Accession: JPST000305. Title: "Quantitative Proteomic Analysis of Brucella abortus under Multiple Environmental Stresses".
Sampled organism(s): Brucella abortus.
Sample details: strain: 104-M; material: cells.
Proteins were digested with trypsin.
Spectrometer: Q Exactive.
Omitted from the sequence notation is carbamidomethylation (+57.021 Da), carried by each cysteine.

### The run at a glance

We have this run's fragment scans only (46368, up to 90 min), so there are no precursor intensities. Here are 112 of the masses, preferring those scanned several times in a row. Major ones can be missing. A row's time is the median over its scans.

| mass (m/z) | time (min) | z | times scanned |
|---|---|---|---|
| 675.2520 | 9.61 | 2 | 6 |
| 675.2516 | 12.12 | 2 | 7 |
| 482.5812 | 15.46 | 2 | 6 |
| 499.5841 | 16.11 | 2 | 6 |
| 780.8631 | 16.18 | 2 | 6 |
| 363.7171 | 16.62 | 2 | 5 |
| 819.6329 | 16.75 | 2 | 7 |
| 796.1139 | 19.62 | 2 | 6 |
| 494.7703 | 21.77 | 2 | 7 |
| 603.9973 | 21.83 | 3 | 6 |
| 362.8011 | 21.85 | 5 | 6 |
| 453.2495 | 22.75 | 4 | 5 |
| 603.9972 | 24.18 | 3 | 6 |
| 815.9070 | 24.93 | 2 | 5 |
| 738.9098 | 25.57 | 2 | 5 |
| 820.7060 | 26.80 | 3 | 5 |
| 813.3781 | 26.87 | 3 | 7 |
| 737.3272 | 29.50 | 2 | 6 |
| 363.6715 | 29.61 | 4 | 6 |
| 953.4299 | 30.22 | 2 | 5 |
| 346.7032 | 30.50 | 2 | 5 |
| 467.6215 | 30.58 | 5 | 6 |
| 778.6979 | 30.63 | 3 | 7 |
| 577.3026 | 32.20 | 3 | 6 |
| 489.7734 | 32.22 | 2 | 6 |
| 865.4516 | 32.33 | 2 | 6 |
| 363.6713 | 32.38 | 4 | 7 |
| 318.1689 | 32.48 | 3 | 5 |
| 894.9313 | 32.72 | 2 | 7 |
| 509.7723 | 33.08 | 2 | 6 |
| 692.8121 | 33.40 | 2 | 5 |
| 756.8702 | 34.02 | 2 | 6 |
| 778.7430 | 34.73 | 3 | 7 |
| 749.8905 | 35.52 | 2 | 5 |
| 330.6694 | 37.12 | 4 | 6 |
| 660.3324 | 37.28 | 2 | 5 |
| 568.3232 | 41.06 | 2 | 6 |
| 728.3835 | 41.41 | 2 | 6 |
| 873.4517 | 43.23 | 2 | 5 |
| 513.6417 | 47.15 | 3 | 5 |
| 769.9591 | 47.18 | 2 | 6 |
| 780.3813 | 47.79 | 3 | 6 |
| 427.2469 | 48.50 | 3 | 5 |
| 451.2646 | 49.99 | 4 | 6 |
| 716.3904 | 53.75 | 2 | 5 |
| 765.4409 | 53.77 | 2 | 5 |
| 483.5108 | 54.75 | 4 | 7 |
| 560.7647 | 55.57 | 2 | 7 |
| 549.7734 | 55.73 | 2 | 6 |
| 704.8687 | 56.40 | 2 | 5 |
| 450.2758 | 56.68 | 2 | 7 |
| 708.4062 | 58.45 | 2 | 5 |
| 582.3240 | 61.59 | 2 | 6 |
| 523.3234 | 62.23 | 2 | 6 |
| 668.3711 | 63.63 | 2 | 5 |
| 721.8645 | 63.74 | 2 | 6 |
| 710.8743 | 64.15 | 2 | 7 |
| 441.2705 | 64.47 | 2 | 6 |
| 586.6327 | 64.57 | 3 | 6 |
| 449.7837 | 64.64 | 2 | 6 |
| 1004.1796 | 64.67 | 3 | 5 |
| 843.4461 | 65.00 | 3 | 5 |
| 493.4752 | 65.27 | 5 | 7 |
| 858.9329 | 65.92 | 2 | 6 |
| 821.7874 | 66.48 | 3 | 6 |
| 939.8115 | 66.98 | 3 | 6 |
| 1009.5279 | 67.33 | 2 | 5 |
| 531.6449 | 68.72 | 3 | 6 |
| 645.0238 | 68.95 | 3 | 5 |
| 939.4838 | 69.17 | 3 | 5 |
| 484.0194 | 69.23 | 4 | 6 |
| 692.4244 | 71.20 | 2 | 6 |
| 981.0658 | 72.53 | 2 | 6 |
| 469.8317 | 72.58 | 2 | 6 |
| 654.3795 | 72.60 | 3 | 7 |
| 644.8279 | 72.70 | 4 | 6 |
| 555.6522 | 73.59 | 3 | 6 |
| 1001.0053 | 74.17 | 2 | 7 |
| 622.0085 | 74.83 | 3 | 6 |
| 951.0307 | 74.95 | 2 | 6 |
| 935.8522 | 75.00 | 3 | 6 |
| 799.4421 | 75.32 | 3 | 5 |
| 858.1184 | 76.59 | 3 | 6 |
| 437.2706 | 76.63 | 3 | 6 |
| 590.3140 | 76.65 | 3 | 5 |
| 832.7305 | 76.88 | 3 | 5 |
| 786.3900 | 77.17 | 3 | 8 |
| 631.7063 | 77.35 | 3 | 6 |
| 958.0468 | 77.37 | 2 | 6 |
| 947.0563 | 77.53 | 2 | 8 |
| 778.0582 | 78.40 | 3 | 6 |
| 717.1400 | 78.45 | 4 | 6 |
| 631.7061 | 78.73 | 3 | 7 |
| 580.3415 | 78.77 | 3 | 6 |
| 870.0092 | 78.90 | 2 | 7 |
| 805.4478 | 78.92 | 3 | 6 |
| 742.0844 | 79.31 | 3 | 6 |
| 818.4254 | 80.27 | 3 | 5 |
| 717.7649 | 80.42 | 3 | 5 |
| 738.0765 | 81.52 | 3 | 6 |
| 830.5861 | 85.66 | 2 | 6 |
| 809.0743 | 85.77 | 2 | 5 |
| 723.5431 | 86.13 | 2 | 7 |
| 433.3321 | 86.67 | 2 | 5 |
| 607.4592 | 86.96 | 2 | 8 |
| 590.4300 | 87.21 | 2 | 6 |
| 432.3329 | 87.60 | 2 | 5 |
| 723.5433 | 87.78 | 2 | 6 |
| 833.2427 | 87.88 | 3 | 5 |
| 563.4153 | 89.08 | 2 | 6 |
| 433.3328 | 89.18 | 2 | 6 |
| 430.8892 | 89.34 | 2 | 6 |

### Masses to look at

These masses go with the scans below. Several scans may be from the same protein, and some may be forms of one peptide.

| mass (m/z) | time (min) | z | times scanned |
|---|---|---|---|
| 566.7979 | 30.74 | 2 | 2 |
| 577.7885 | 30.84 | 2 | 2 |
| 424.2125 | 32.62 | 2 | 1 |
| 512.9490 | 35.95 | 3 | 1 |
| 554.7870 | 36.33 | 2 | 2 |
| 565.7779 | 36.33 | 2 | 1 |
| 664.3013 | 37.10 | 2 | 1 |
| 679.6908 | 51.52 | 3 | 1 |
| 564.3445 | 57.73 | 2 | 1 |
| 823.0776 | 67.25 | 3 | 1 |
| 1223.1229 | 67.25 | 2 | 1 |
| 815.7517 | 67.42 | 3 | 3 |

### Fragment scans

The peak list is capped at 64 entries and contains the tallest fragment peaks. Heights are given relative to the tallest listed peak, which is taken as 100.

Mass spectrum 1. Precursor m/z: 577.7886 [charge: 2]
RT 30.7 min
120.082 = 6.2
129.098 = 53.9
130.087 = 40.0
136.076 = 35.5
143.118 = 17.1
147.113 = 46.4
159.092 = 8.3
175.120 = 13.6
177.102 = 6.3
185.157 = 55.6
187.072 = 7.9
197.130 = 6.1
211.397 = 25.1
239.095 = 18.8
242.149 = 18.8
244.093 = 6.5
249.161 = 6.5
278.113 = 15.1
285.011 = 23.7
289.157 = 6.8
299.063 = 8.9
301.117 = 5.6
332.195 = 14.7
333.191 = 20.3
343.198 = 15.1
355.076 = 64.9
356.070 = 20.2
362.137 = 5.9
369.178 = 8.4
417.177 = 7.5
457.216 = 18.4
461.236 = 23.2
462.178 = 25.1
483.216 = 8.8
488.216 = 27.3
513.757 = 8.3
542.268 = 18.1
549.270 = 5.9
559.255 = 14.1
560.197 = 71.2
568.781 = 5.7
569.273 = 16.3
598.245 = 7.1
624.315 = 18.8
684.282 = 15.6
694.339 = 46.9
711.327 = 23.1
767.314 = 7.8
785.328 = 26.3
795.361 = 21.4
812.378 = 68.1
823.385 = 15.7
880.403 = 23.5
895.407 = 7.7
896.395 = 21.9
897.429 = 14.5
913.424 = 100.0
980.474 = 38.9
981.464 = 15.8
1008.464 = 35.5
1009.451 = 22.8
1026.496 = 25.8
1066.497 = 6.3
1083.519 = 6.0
Fragment ions: y(1)+ 147.113; y(3)+ 332.195; y(4)+ 461.236; y(5)+ 598.245; y(6)+ 711.327; y(7)+ 812.378; y(8)+ 913.424; y(8)++ 457.216; y(9)++ 513.757; y(10)++ 542.268; b(3)+ 242.149; b(4)+ 343.198; b(7)+ 694.339; b(8)+ 823.385; b(9)+ 880.403; b(10)+ 1008.464; y(1)-NH3+ 130.087; y(8)-H2O+ 895.407; y(8)-NH3+ 896.395; y(10)-NH3+ 1066.497; a(10)+ 980.474; p-H2O++ 568.781; p-NH3++ 569.273; internal EG 187.072
Peptide call: AGLTTLDEGQK and a sodium ion in place of a proton (+21.982 Da), position not fixed by the fragments
How sure: 90%
Other candidates: n/a
Protein: Cold-shock family protein (BruAb1_1486, Q57C20)

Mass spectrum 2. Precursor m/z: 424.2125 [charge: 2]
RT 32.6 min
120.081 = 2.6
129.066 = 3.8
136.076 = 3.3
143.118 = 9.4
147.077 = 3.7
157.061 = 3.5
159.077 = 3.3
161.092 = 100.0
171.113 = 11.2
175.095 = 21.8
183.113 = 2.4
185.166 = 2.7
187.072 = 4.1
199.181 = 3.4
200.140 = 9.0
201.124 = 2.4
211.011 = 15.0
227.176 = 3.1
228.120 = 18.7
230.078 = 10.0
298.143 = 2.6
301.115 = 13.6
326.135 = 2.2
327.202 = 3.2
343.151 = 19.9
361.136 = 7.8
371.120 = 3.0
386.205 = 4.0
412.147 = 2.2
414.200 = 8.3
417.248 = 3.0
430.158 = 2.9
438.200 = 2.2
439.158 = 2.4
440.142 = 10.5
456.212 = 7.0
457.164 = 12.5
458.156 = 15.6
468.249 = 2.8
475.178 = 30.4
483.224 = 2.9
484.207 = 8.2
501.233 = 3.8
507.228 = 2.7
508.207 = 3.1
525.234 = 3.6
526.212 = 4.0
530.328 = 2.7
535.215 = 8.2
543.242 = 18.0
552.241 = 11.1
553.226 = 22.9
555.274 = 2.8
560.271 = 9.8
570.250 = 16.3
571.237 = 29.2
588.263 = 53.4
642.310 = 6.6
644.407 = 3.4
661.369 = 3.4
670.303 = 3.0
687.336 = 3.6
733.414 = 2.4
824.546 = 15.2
Fragment ions: y(2)+ 161.092; b(4)+ 361.136; b(5)+ 475.178; b(6)+ 588.263; b(7)+ 687.336; b(2)-H2O+ 157.061; b(5)-H2O+ 457.164; b(5)-NH3+ 458.156; b(6)-H2O+ 570.250; b(6)-NH3+ 571.237; b(7)-NH3+ 670.303; a(2)+ 147.077; a(6)+ 560.271; internal VA-CO 143.118; internal SA 159.077; internal VA 171.113; internal AD 187.072; internal DN 230.078; internal ADN 301.115; internal NLV 327.202; internal ADNL 414.200
Peptide call: SSADNLVAA
How sure: 95%
Other candidates: n/a
Protein: Cold-shock family protein (BruAb1_1486, Q57C20)

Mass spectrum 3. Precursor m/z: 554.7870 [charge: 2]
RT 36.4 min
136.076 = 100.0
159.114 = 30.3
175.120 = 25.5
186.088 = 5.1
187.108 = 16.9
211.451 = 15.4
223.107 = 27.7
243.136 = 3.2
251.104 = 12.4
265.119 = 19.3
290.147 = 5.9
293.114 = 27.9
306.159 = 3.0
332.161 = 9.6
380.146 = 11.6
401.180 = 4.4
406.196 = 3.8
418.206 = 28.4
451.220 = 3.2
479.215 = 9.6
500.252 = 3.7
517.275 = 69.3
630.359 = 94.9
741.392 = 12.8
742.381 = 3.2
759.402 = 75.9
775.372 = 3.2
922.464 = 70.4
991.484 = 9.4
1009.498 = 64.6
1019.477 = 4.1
Fragment ions: y(1)+ 175.120; y(2)+ 290.147; y(3)+ 418.206; y(4)+ 517.275; y(5)+ 630.359; y(6)+ 759.402; y(7)+ 922.464; y(8)+ 1009.498; b(2)+ 187.108; b(4)+ 479.215; y(3)-NH3+ 401.180; y(4)-NH3+ 500.252; y(6)-H2O+ 741.392; y(6)-NH3+ 742.381; y(8)-H2O+ 991.484; b(3)-H2O+ 332.161; a(2)+ 159.114; a(4)+ 451.220; internal SY-CO 223.107; internal EI 243.136; internal SY 251.104; internal YE-CO 265.119; internal YE 293.114; internal SYE 380.146; internal YEI 406.196; immonium Y 136.076
Peptide call: VSYEIVQDR
How sure: 99%
Other candidates: n/a
Protein: Cold-shock family protein (BruAb1_1486, Q57C20)

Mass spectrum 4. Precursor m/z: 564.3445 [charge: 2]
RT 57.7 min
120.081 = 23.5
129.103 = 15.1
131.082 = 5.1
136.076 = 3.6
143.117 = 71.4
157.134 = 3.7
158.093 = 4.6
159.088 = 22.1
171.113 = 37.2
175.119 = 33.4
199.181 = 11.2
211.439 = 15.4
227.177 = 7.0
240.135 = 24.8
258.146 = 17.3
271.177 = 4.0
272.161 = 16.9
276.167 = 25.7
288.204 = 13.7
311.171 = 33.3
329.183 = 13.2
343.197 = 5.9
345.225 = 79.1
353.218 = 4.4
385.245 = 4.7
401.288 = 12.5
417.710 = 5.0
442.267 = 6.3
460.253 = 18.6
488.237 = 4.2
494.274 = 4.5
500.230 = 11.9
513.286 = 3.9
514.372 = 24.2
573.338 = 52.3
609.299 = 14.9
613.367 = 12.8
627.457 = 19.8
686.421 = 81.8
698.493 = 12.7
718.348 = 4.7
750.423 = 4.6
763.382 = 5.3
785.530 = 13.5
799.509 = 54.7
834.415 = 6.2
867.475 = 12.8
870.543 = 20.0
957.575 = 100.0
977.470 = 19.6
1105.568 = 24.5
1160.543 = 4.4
Fragment ions: y(1)+ 175.119; y(2)+ 288.204; y(3)+ 345.225; y(4)+ 460.253; y(5)+ 573.338; y(6)+ 686.421; y(7)+ 799.509; y(8)+ 870.543; y(9)+ 957.575; b(2)+ 171.113; b(3)+ 258.146; b(4)+ 329.183; b(5)+ 442.267; y(1)-NH3+ 158.093; y(2)-NH3+ 271.177; b(3)-H2O+ 240.135; b(4)-H2O+ 311.171; a(2)+ 143.117; internal II-CO 199.181; internal II 227.177; internal SAI 272.161; internal SAII 385.245
Peptide call: AVSAIILDGIR
How sure: 99%
Other candidates: n/a
Protein: Transcriptional regulator, TetR family (BruAb1_0306, Q57F77)

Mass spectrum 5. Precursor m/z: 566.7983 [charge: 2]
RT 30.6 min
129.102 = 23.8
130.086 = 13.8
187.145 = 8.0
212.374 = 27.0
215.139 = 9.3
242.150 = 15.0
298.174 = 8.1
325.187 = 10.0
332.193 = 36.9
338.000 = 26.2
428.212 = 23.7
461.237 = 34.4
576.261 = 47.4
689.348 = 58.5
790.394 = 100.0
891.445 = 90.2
Compared with scan 1, the neutral mass is about 21.98 Da lighter. Shared peaks include scan 1's b(3)+, y(3)+ and y(4)+. Shifted by that mass: that scan's y(5)+ to 576.261, y(6)+ to 689.348, y(7)+ to 790.394, y(8)+ to 891.445.
Fragment ions: y(3)+ 332.193; y(4)+ 461.237; y(5)+ 576.261; y(6)+ 689.348; y(7)+ 790.394; y(8)+ 891.445; b(3)+ 242.150; y(1)-H2O+ 129.102; y(1)-NH3+ 130.086; b(4)-H2O+ 325.187; internal LT-CO 187.145; internal LT 215.139
Peptide call: AGLTTLDEGQK
How sure: 99%
Other candidates: n/a
Protein: Cold-shock family protein (BruAb1_1486, Q57C20)

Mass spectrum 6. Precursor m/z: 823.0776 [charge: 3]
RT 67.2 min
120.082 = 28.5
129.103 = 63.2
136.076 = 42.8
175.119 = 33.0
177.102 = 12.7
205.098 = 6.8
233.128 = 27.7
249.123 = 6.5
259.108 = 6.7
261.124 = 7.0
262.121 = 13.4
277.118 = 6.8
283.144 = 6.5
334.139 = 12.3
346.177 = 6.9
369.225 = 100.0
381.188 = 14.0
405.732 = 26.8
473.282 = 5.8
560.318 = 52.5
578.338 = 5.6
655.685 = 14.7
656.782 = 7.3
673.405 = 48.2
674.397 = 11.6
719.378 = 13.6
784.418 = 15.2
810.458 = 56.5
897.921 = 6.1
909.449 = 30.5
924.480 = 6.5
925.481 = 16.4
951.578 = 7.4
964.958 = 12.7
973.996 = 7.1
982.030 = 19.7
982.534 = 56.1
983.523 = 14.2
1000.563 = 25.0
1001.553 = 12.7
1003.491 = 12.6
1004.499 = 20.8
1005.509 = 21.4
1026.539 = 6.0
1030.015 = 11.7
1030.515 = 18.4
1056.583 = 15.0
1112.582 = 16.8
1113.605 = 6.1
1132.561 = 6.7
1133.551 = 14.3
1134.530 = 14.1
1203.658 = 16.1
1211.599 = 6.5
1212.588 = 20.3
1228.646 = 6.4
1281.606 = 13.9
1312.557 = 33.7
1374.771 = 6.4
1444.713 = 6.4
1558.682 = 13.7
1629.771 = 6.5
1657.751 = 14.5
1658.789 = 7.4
Fragment ions: y(1)+ 175.119; y(4)+ 473.282; y(5)+ 560.318; y(6)+ 673.405; y(7)+ 810.458; y(7)++ 405.732; y(9)+ 1056.583; y(10)++ 578.338; y(17)++ 909.449; y(19)++ 1030.015; b(2)+ 205.098; b(3)+ 262.121; b(13)+ 1312.557; b(15)+ 1558.682; b(16)+ 1657.751; b(17)++ 897.921; y(14)-H2O++ 719.378; y(18)-NH3++ 964.958; a(2)+ 177.102; a(16)+ 1629.771; immonium F 120.082; y(19)++ 13C 1030.515
Peptide call: GFGFIQPDQGGADVFVHISAVQR + a sodium ion in place of a proton (+21.982 Da) (site open)
How sure: 90%
Other candidates: n/a
Protein: Cold-shock family protein (BruAb1_1486, Q57C20)

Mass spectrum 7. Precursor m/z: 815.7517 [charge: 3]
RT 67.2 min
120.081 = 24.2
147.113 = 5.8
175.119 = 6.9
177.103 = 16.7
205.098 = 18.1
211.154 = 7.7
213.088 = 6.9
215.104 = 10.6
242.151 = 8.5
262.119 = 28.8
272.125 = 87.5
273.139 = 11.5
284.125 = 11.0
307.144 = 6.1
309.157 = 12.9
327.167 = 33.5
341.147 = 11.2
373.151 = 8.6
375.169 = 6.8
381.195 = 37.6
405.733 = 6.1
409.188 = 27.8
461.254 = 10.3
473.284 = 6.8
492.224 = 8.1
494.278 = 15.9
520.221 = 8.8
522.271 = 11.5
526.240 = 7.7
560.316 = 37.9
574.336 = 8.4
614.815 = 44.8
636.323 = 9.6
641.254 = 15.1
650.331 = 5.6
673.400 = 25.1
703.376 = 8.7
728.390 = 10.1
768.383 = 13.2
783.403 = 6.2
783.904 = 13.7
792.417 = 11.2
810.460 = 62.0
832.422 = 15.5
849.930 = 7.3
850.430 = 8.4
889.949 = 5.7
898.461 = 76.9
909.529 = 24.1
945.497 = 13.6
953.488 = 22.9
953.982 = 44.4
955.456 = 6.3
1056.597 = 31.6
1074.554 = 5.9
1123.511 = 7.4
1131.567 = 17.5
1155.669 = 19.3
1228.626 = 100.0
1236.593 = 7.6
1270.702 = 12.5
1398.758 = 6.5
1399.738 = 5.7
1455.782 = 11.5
Relative to scan 6, this peptide measures about 21.98 Da lighter. Shared peaks include scan 6's b(3)+, y(1)+, y(4)+, y(5)+, y(6)+, y(7)+, y(7)++ and y(9)+. Moved by the same mass, divided by the ion's charge: that scan's y(17)++ to 898.461.
Fragment ions: y(1)+ 175.119; y(4)+ 473.284; y(5)+ 560.316; y(6)+ 673.400; y(7)+ 810.460; y(7)++ 405.733; y(8)+ 909.529; y(9)+ 1056.597; y(10)+ 1155.669; y(11)+ 1270.702; y(13)+ 1398.758; y(14)+ 1455.782; y(14)++ 728.390; y(15)++ 792.417; y(16)++ 849.930; y(17)++ 898.461; b(2)+ 205.098; b(3)+ 262.119; b(4)+ 409.188; b(5)+ 522.271; b(6)+ 650.331; y(15)-NH3++ 783.904; y(17)-NH3++ 889.949; y(18)-H2O++ 953.488; y(18)-NH3++ 953.982; a(2)+ 177.103; a(4)+ 381.195; a(5)+ 494.278; internal PD 213.088; internal IQ 242.151; internal QPD 341.147; immonium F 120.081; y(16)++ 13C 850.430
Peptide call: GFGFIQPDQGGADVFVHISAVQR
How sure: 99%
Other candidates: n/a
Protein: Cold-shock family protein (BruAb1_1486, Q57C20)
Looks chimeric with: VDGMPGEIEELWQK (2+, m/z 815.90): y(1)+ 147.113; b(2)+ 215.104; b(3)+ 272.125; y(3)+ 461.254; y(4)+ 574.336; y(5)+ 703.376; y(6)+ 832.422; y(8)+ 1074.554; y(9)+ 1131.567; y(10)+ 1228.626

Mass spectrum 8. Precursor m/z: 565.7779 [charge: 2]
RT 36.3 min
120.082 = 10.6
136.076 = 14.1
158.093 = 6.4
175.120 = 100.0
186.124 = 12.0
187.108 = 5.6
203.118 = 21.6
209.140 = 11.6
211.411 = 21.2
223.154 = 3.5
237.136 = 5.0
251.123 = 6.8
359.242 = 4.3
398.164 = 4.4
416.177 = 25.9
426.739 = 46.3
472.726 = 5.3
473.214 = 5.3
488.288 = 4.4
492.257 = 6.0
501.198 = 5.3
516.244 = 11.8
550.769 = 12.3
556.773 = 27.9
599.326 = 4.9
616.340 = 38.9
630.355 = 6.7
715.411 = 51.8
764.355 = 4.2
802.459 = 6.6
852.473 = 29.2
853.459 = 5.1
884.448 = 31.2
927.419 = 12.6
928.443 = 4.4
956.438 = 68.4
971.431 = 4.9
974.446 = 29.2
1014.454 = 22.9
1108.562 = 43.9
Compared with scan 3, this peptide measures about 21.98 Da heavier. The peaks in common include that scan's b(2)+, y(1)+ and y(5)+. Shifted by that mass: scan 3's b(4)+ to 501.198.
Fragment ions: y(1)+ 175.120; y(5)+ 630.355; y(7)++ 472.726; y(8)++ 516.244; b(2)+ 187.108; b(4)+ 501.198; b(8)+ 956.438; y(1)-NH3+ 158.093; y(6)-NH3+ 764.355; y(7)-NH3+ 927.419; y(8)-NH3+ 1014.454; a(8)+ 928.443; p-H2O++ 556.773; immonium Y 136.076
Peptide call: VSYEIVQDR with a sodium ion in place of a proton (+21.982 Da) (unlocalised)
How sure: 90%
Other candidates: n/a
Protein: Cold-shock family protein (BruAb1_1486, Q57C20)

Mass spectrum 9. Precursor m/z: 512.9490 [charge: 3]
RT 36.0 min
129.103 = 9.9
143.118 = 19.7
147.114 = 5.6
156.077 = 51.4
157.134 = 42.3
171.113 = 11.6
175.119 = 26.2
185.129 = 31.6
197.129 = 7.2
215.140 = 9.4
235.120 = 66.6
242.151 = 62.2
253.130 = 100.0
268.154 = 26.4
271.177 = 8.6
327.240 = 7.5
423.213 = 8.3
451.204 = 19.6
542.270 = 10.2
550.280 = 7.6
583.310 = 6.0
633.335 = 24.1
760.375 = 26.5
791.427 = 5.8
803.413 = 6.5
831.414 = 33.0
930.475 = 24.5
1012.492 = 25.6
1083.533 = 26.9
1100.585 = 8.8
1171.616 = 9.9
Fragment ions: none
Peptide call: not identified

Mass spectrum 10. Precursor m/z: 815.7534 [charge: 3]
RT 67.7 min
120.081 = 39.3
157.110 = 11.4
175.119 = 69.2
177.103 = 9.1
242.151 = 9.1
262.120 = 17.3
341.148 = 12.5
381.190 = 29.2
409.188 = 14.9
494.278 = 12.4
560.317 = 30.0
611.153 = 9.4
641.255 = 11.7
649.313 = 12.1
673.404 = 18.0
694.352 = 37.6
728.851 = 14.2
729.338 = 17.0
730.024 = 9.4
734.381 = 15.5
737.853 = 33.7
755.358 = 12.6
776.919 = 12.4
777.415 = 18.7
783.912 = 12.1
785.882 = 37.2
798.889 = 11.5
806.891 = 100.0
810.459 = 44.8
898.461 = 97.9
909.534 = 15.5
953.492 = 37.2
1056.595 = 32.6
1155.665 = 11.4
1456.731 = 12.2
The same precursor as scan 7 and at about the same time. The peaks in common include that scan's y(1)+, y(5)+, y(6)+, y(7)+, y(8)+, y(9)+, y(10)+ and y(17)++.
Fragment ions: y(1)+ 175.119; y(5)+ 560.317; y(6)+ 673.404; y(7)+ 810.459; y(8)+ 909.534; y(9)+ 1056.595; y(10)+ 1155.665; y(17)++ 898.461; b(3)+ 262.120; b(4)+ 409.188; y(1)-H2O+ 157.110; y(15)-NH3++ 783.912; y(18)-H2O++ 953.492; a(2)+ 177.103; a(4)+ 381.190; internal IQ 242.151; internal QPD 341.148; immonium F 120.081
Peptide call: GFGFIQPDQGGADVFVHISAVQR
How sure: 90%
Other candidates: n/a
Protein: Cold-shock family protein (BruAb1_1486, Q57C20)

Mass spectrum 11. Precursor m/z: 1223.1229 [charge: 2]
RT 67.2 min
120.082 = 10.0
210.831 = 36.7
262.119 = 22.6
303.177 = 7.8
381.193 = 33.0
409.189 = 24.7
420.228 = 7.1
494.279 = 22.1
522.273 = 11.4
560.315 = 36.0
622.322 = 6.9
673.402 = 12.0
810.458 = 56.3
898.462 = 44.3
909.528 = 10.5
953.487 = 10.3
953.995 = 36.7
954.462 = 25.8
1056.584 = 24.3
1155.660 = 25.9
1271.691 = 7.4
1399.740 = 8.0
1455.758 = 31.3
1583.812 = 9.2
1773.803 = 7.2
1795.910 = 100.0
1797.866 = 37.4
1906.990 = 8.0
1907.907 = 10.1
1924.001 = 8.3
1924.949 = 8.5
Same neutral mass as scan 7, in a different charge state and at about the same time. Recurring here: that scan's y(5)+, y(6)+, y(7)+, y(8)+, y(9)+, y(10)+, y(14)+ and y(17)++.
Fragment ions: y(2)+ 303.177; y(5)+ 560.315; y(6)+ 673.402; y(7)+ 810.458; y(8)+ 909.528; y(9)+ 1056.584; y(10)+ 1155.660; y(14)+ 1455.758; y(15)+ 1583.812; y(17)+ 1795.910; y(17)++ 898.462; y(18)+ 1924.001; b(3)+ 262.119; b(4)+ 409.189; b(5)+ 522.273; y(18)-H2O++ 953.487; a(4)+ 381.193; a(5)+ 494.279; immonium F 120.082
Peptide call: GFGFIQPDQGGADVFVHISAVQR
How sure: 99%
Other candidates: n/a
Protein: Cold-shock family protein (BruAb1_1486, Q57C20)

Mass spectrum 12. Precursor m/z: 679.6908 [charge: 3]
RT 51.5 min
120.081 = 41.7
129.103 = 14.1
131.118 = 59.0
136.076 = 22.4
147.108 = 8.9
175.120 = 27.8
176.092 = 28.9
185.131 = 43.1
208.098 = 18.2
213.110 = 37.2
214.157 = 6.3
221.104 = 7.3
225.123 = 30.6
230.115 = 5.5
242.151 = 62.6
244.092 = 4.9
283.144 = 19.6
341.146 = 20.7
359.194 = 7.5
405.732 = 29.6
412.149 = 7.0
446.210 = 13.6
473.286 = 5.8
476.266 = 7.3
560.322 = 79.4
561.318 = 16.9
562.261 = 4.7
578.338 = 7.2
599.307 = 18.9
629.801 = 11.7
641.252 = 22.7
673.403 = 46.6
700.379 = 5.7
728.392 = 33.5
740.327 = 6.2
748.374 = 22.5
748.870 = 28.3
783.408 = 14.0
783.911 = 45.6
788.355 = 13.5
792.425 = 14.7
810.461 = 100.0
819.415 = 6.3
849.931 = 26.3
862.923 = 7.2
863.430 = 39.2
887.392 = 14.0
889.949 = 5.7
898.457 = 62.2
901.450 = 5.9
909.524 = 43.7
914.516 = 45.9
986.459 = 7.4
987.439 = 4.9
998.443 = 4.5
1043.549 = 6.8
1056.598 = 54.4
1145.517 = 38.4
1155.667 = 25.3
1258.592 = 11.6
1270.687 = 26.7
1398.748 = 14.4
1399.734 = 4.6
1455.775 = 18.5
Against scan 11, the neutral mass is about 408.18 Da lighter. The peaks in common include that scan's y(5)+, y(6)+, y(7)+, y(8)+, y(9)+, y(10)+, y(14)+ and y(17)++.
Fragment ions: y(1)+ 175.120; y(4)+ 473.286; y(5)+ 560.322; y(6)+ 673.403; y(7)+ 810.461; y(7)++ 405.732; y(8)+ 909.524; y(9)+ 1056.598; y(10)+ 1155.667; y(10)++ 578.338; y(11)+ 1270.687; y(13)+ 1398.748; y(14)+ 1455.775; y(14)++ 728.392; y(15)++ 792.425; y(16)++ 849.931; y(17)++ 898.457; y(17)+++ 599.307; b(2)+ 242.151; y(15)-H2O++ 783.408; y(15)-NH3++ 783.911; y(17)-NH3++ 889.949; b(2)-NH3+ 225.123; a(2)+ 214.157; internal DQ 244.092; internal QPD 341.146; immonium F 120.081
Peptide call: IQPDQGGADVFVHISAVQR
How sure: 99%
Other candidates: n/a
Protein: Cold-shock family protein (BruAb1_1486, Q57C20)

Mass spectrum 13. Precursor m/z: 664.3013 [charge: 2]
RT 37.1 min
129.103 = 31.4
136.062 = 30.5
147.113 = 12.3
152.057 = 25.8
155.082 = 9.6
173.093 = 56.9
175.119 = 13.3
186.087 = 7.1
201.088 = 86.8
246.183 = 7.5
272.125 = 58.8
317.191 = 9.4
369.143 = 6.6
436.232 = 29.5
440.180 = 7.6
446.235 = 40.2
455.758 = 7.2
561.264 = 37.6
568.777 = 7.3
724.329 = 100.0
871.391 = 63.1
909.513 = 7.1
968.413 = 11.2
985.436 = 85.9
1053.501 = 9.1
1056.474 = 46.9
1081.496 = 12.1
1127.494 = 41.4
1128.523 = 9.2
Fragment ions: y(1)+ 175.119; y(3)+ 317.191; y(4)+ 446.235; y(5)+ 561.264; y(6)+ 724.329; y(7)+ 871.391; y(8)+ 985.436; y(9)+ 1056.474; y(10)+ 1127.494; b(2)+ 201.088; b(3)+ 272.125; y(8)-NH3+ 968.413; b(5)-NH3+ 440.180; a(2)+ 173.093; internal AN 186.087
Peptide call: AEAANFYDEAAR
How sure: 99%
Other candidates: n/a
Protein: Transcriptional regulator, TetR family (BruAb1_0306, Q57F77)

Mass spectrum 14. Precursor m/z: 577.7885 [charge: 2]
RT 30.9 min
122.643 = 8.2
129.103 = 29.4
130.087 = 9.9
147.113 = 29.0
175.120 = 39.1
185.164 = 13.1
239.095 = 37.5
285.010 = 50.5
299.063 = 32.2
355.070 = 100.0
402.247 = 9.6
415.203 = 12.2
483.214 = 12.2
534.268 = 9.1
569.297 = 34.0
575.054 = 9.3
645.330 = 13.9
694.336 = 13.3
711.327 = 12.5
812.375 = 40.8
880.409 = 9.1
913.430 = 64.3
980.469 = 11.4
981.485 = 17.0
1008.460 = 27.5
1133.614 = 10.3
The same precursor as scan 1 and at about the same time. A modification may sit on another residue here, which would move the fragments between the two sites. Shared peaks include scan 1's b(9)+, b(10)+, y(1)+, y(6)+, y(7)+ and y(8)+.
Fragment ions: y(1)+ 147.113; y(4)+ 483.214; y(6)+ 711.327; y(7)+ 812.375; y(8)+ 913.430; b(9)+ 880.409; b(10)+ 1008.460; y(1)-H2O+ 129.103; y(1)-NH3+ 130.087; a(10)+ 980.469
Peptide call: AGLTTLDEGQK + a sodium ion in place of a proton (+21.982 Da) (site open)
How sure: 90%
Other candidates: n/a
Protein: Cold-shock family protein (BruAb1_1486, Q57C20)

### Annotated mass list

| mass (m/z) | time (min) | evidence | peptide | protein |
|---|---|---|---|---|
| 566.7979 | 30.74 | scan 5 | AGLTTLDEGQK | Cold-shock family protein (Q57C20) |
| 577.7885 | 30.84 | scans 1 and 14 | AGLTTLDEGQK with a sodium ion in place of a proton (+21.982 Da) (unlocalised) | Cold-shock family protein (Q57C20) |
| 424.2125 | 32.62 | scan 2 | SSADNLVAA | Cold-shock family protein (Q57C20) |
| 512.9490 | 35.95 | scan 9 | unassigned | - |
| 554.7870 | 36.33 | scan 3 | VSYEIVQDR | Cold-shock family protein (Q57C20) |
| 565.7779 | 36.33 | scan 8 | VSYEIVQDR + a sodium ion in place of a proton (+21.982 Da) (site open) | Cold-shock family protein (Q57C20) |
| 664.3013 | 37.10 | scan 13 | AEAANFYDEAAR | Transcriptional regulator, TetR family (Q57F77) |
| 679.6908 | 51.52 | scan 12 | IQPDQGGADVFVHISAVQR | Cold-shock family protein (Q57C20) |
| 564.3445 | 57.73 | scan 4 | AVSAIILDGIR | Transcriptional regulator, TetR family (Q57F77) |
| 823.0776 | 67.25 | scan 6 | GFGFIQPDQGGADVFVHISAVQR, carrying a sodium ion in place of a proton (+21.982 Da) at an undetermined site | Cold-shock family protein (Q57C20) |
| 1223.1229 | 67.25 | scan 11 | GFGFIQPDQGGADVFVHISAVQR | Cold-shock family protein (Q57C20) |
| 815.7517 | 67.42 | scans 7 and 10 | GFGFIQPDQGGADVFVHISAVQR | Cold-shock family protein (Q57C20) |

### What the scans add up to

- Scans 1, 2, 3, 5, 6, 7, 8, 10, 11, 12 and 14: 5 peptides of Cold-shock family protein (BruAb1_1486, Q57C20). These scans cover residues 14-56 and 61-69 of its 69 residues.
- Scans 4 and 13: 2 peptides of Transcriptional regulator, TetR family (BruAb1_0306, Q57F77). These scans cover residues 197-219 of its 227 residues.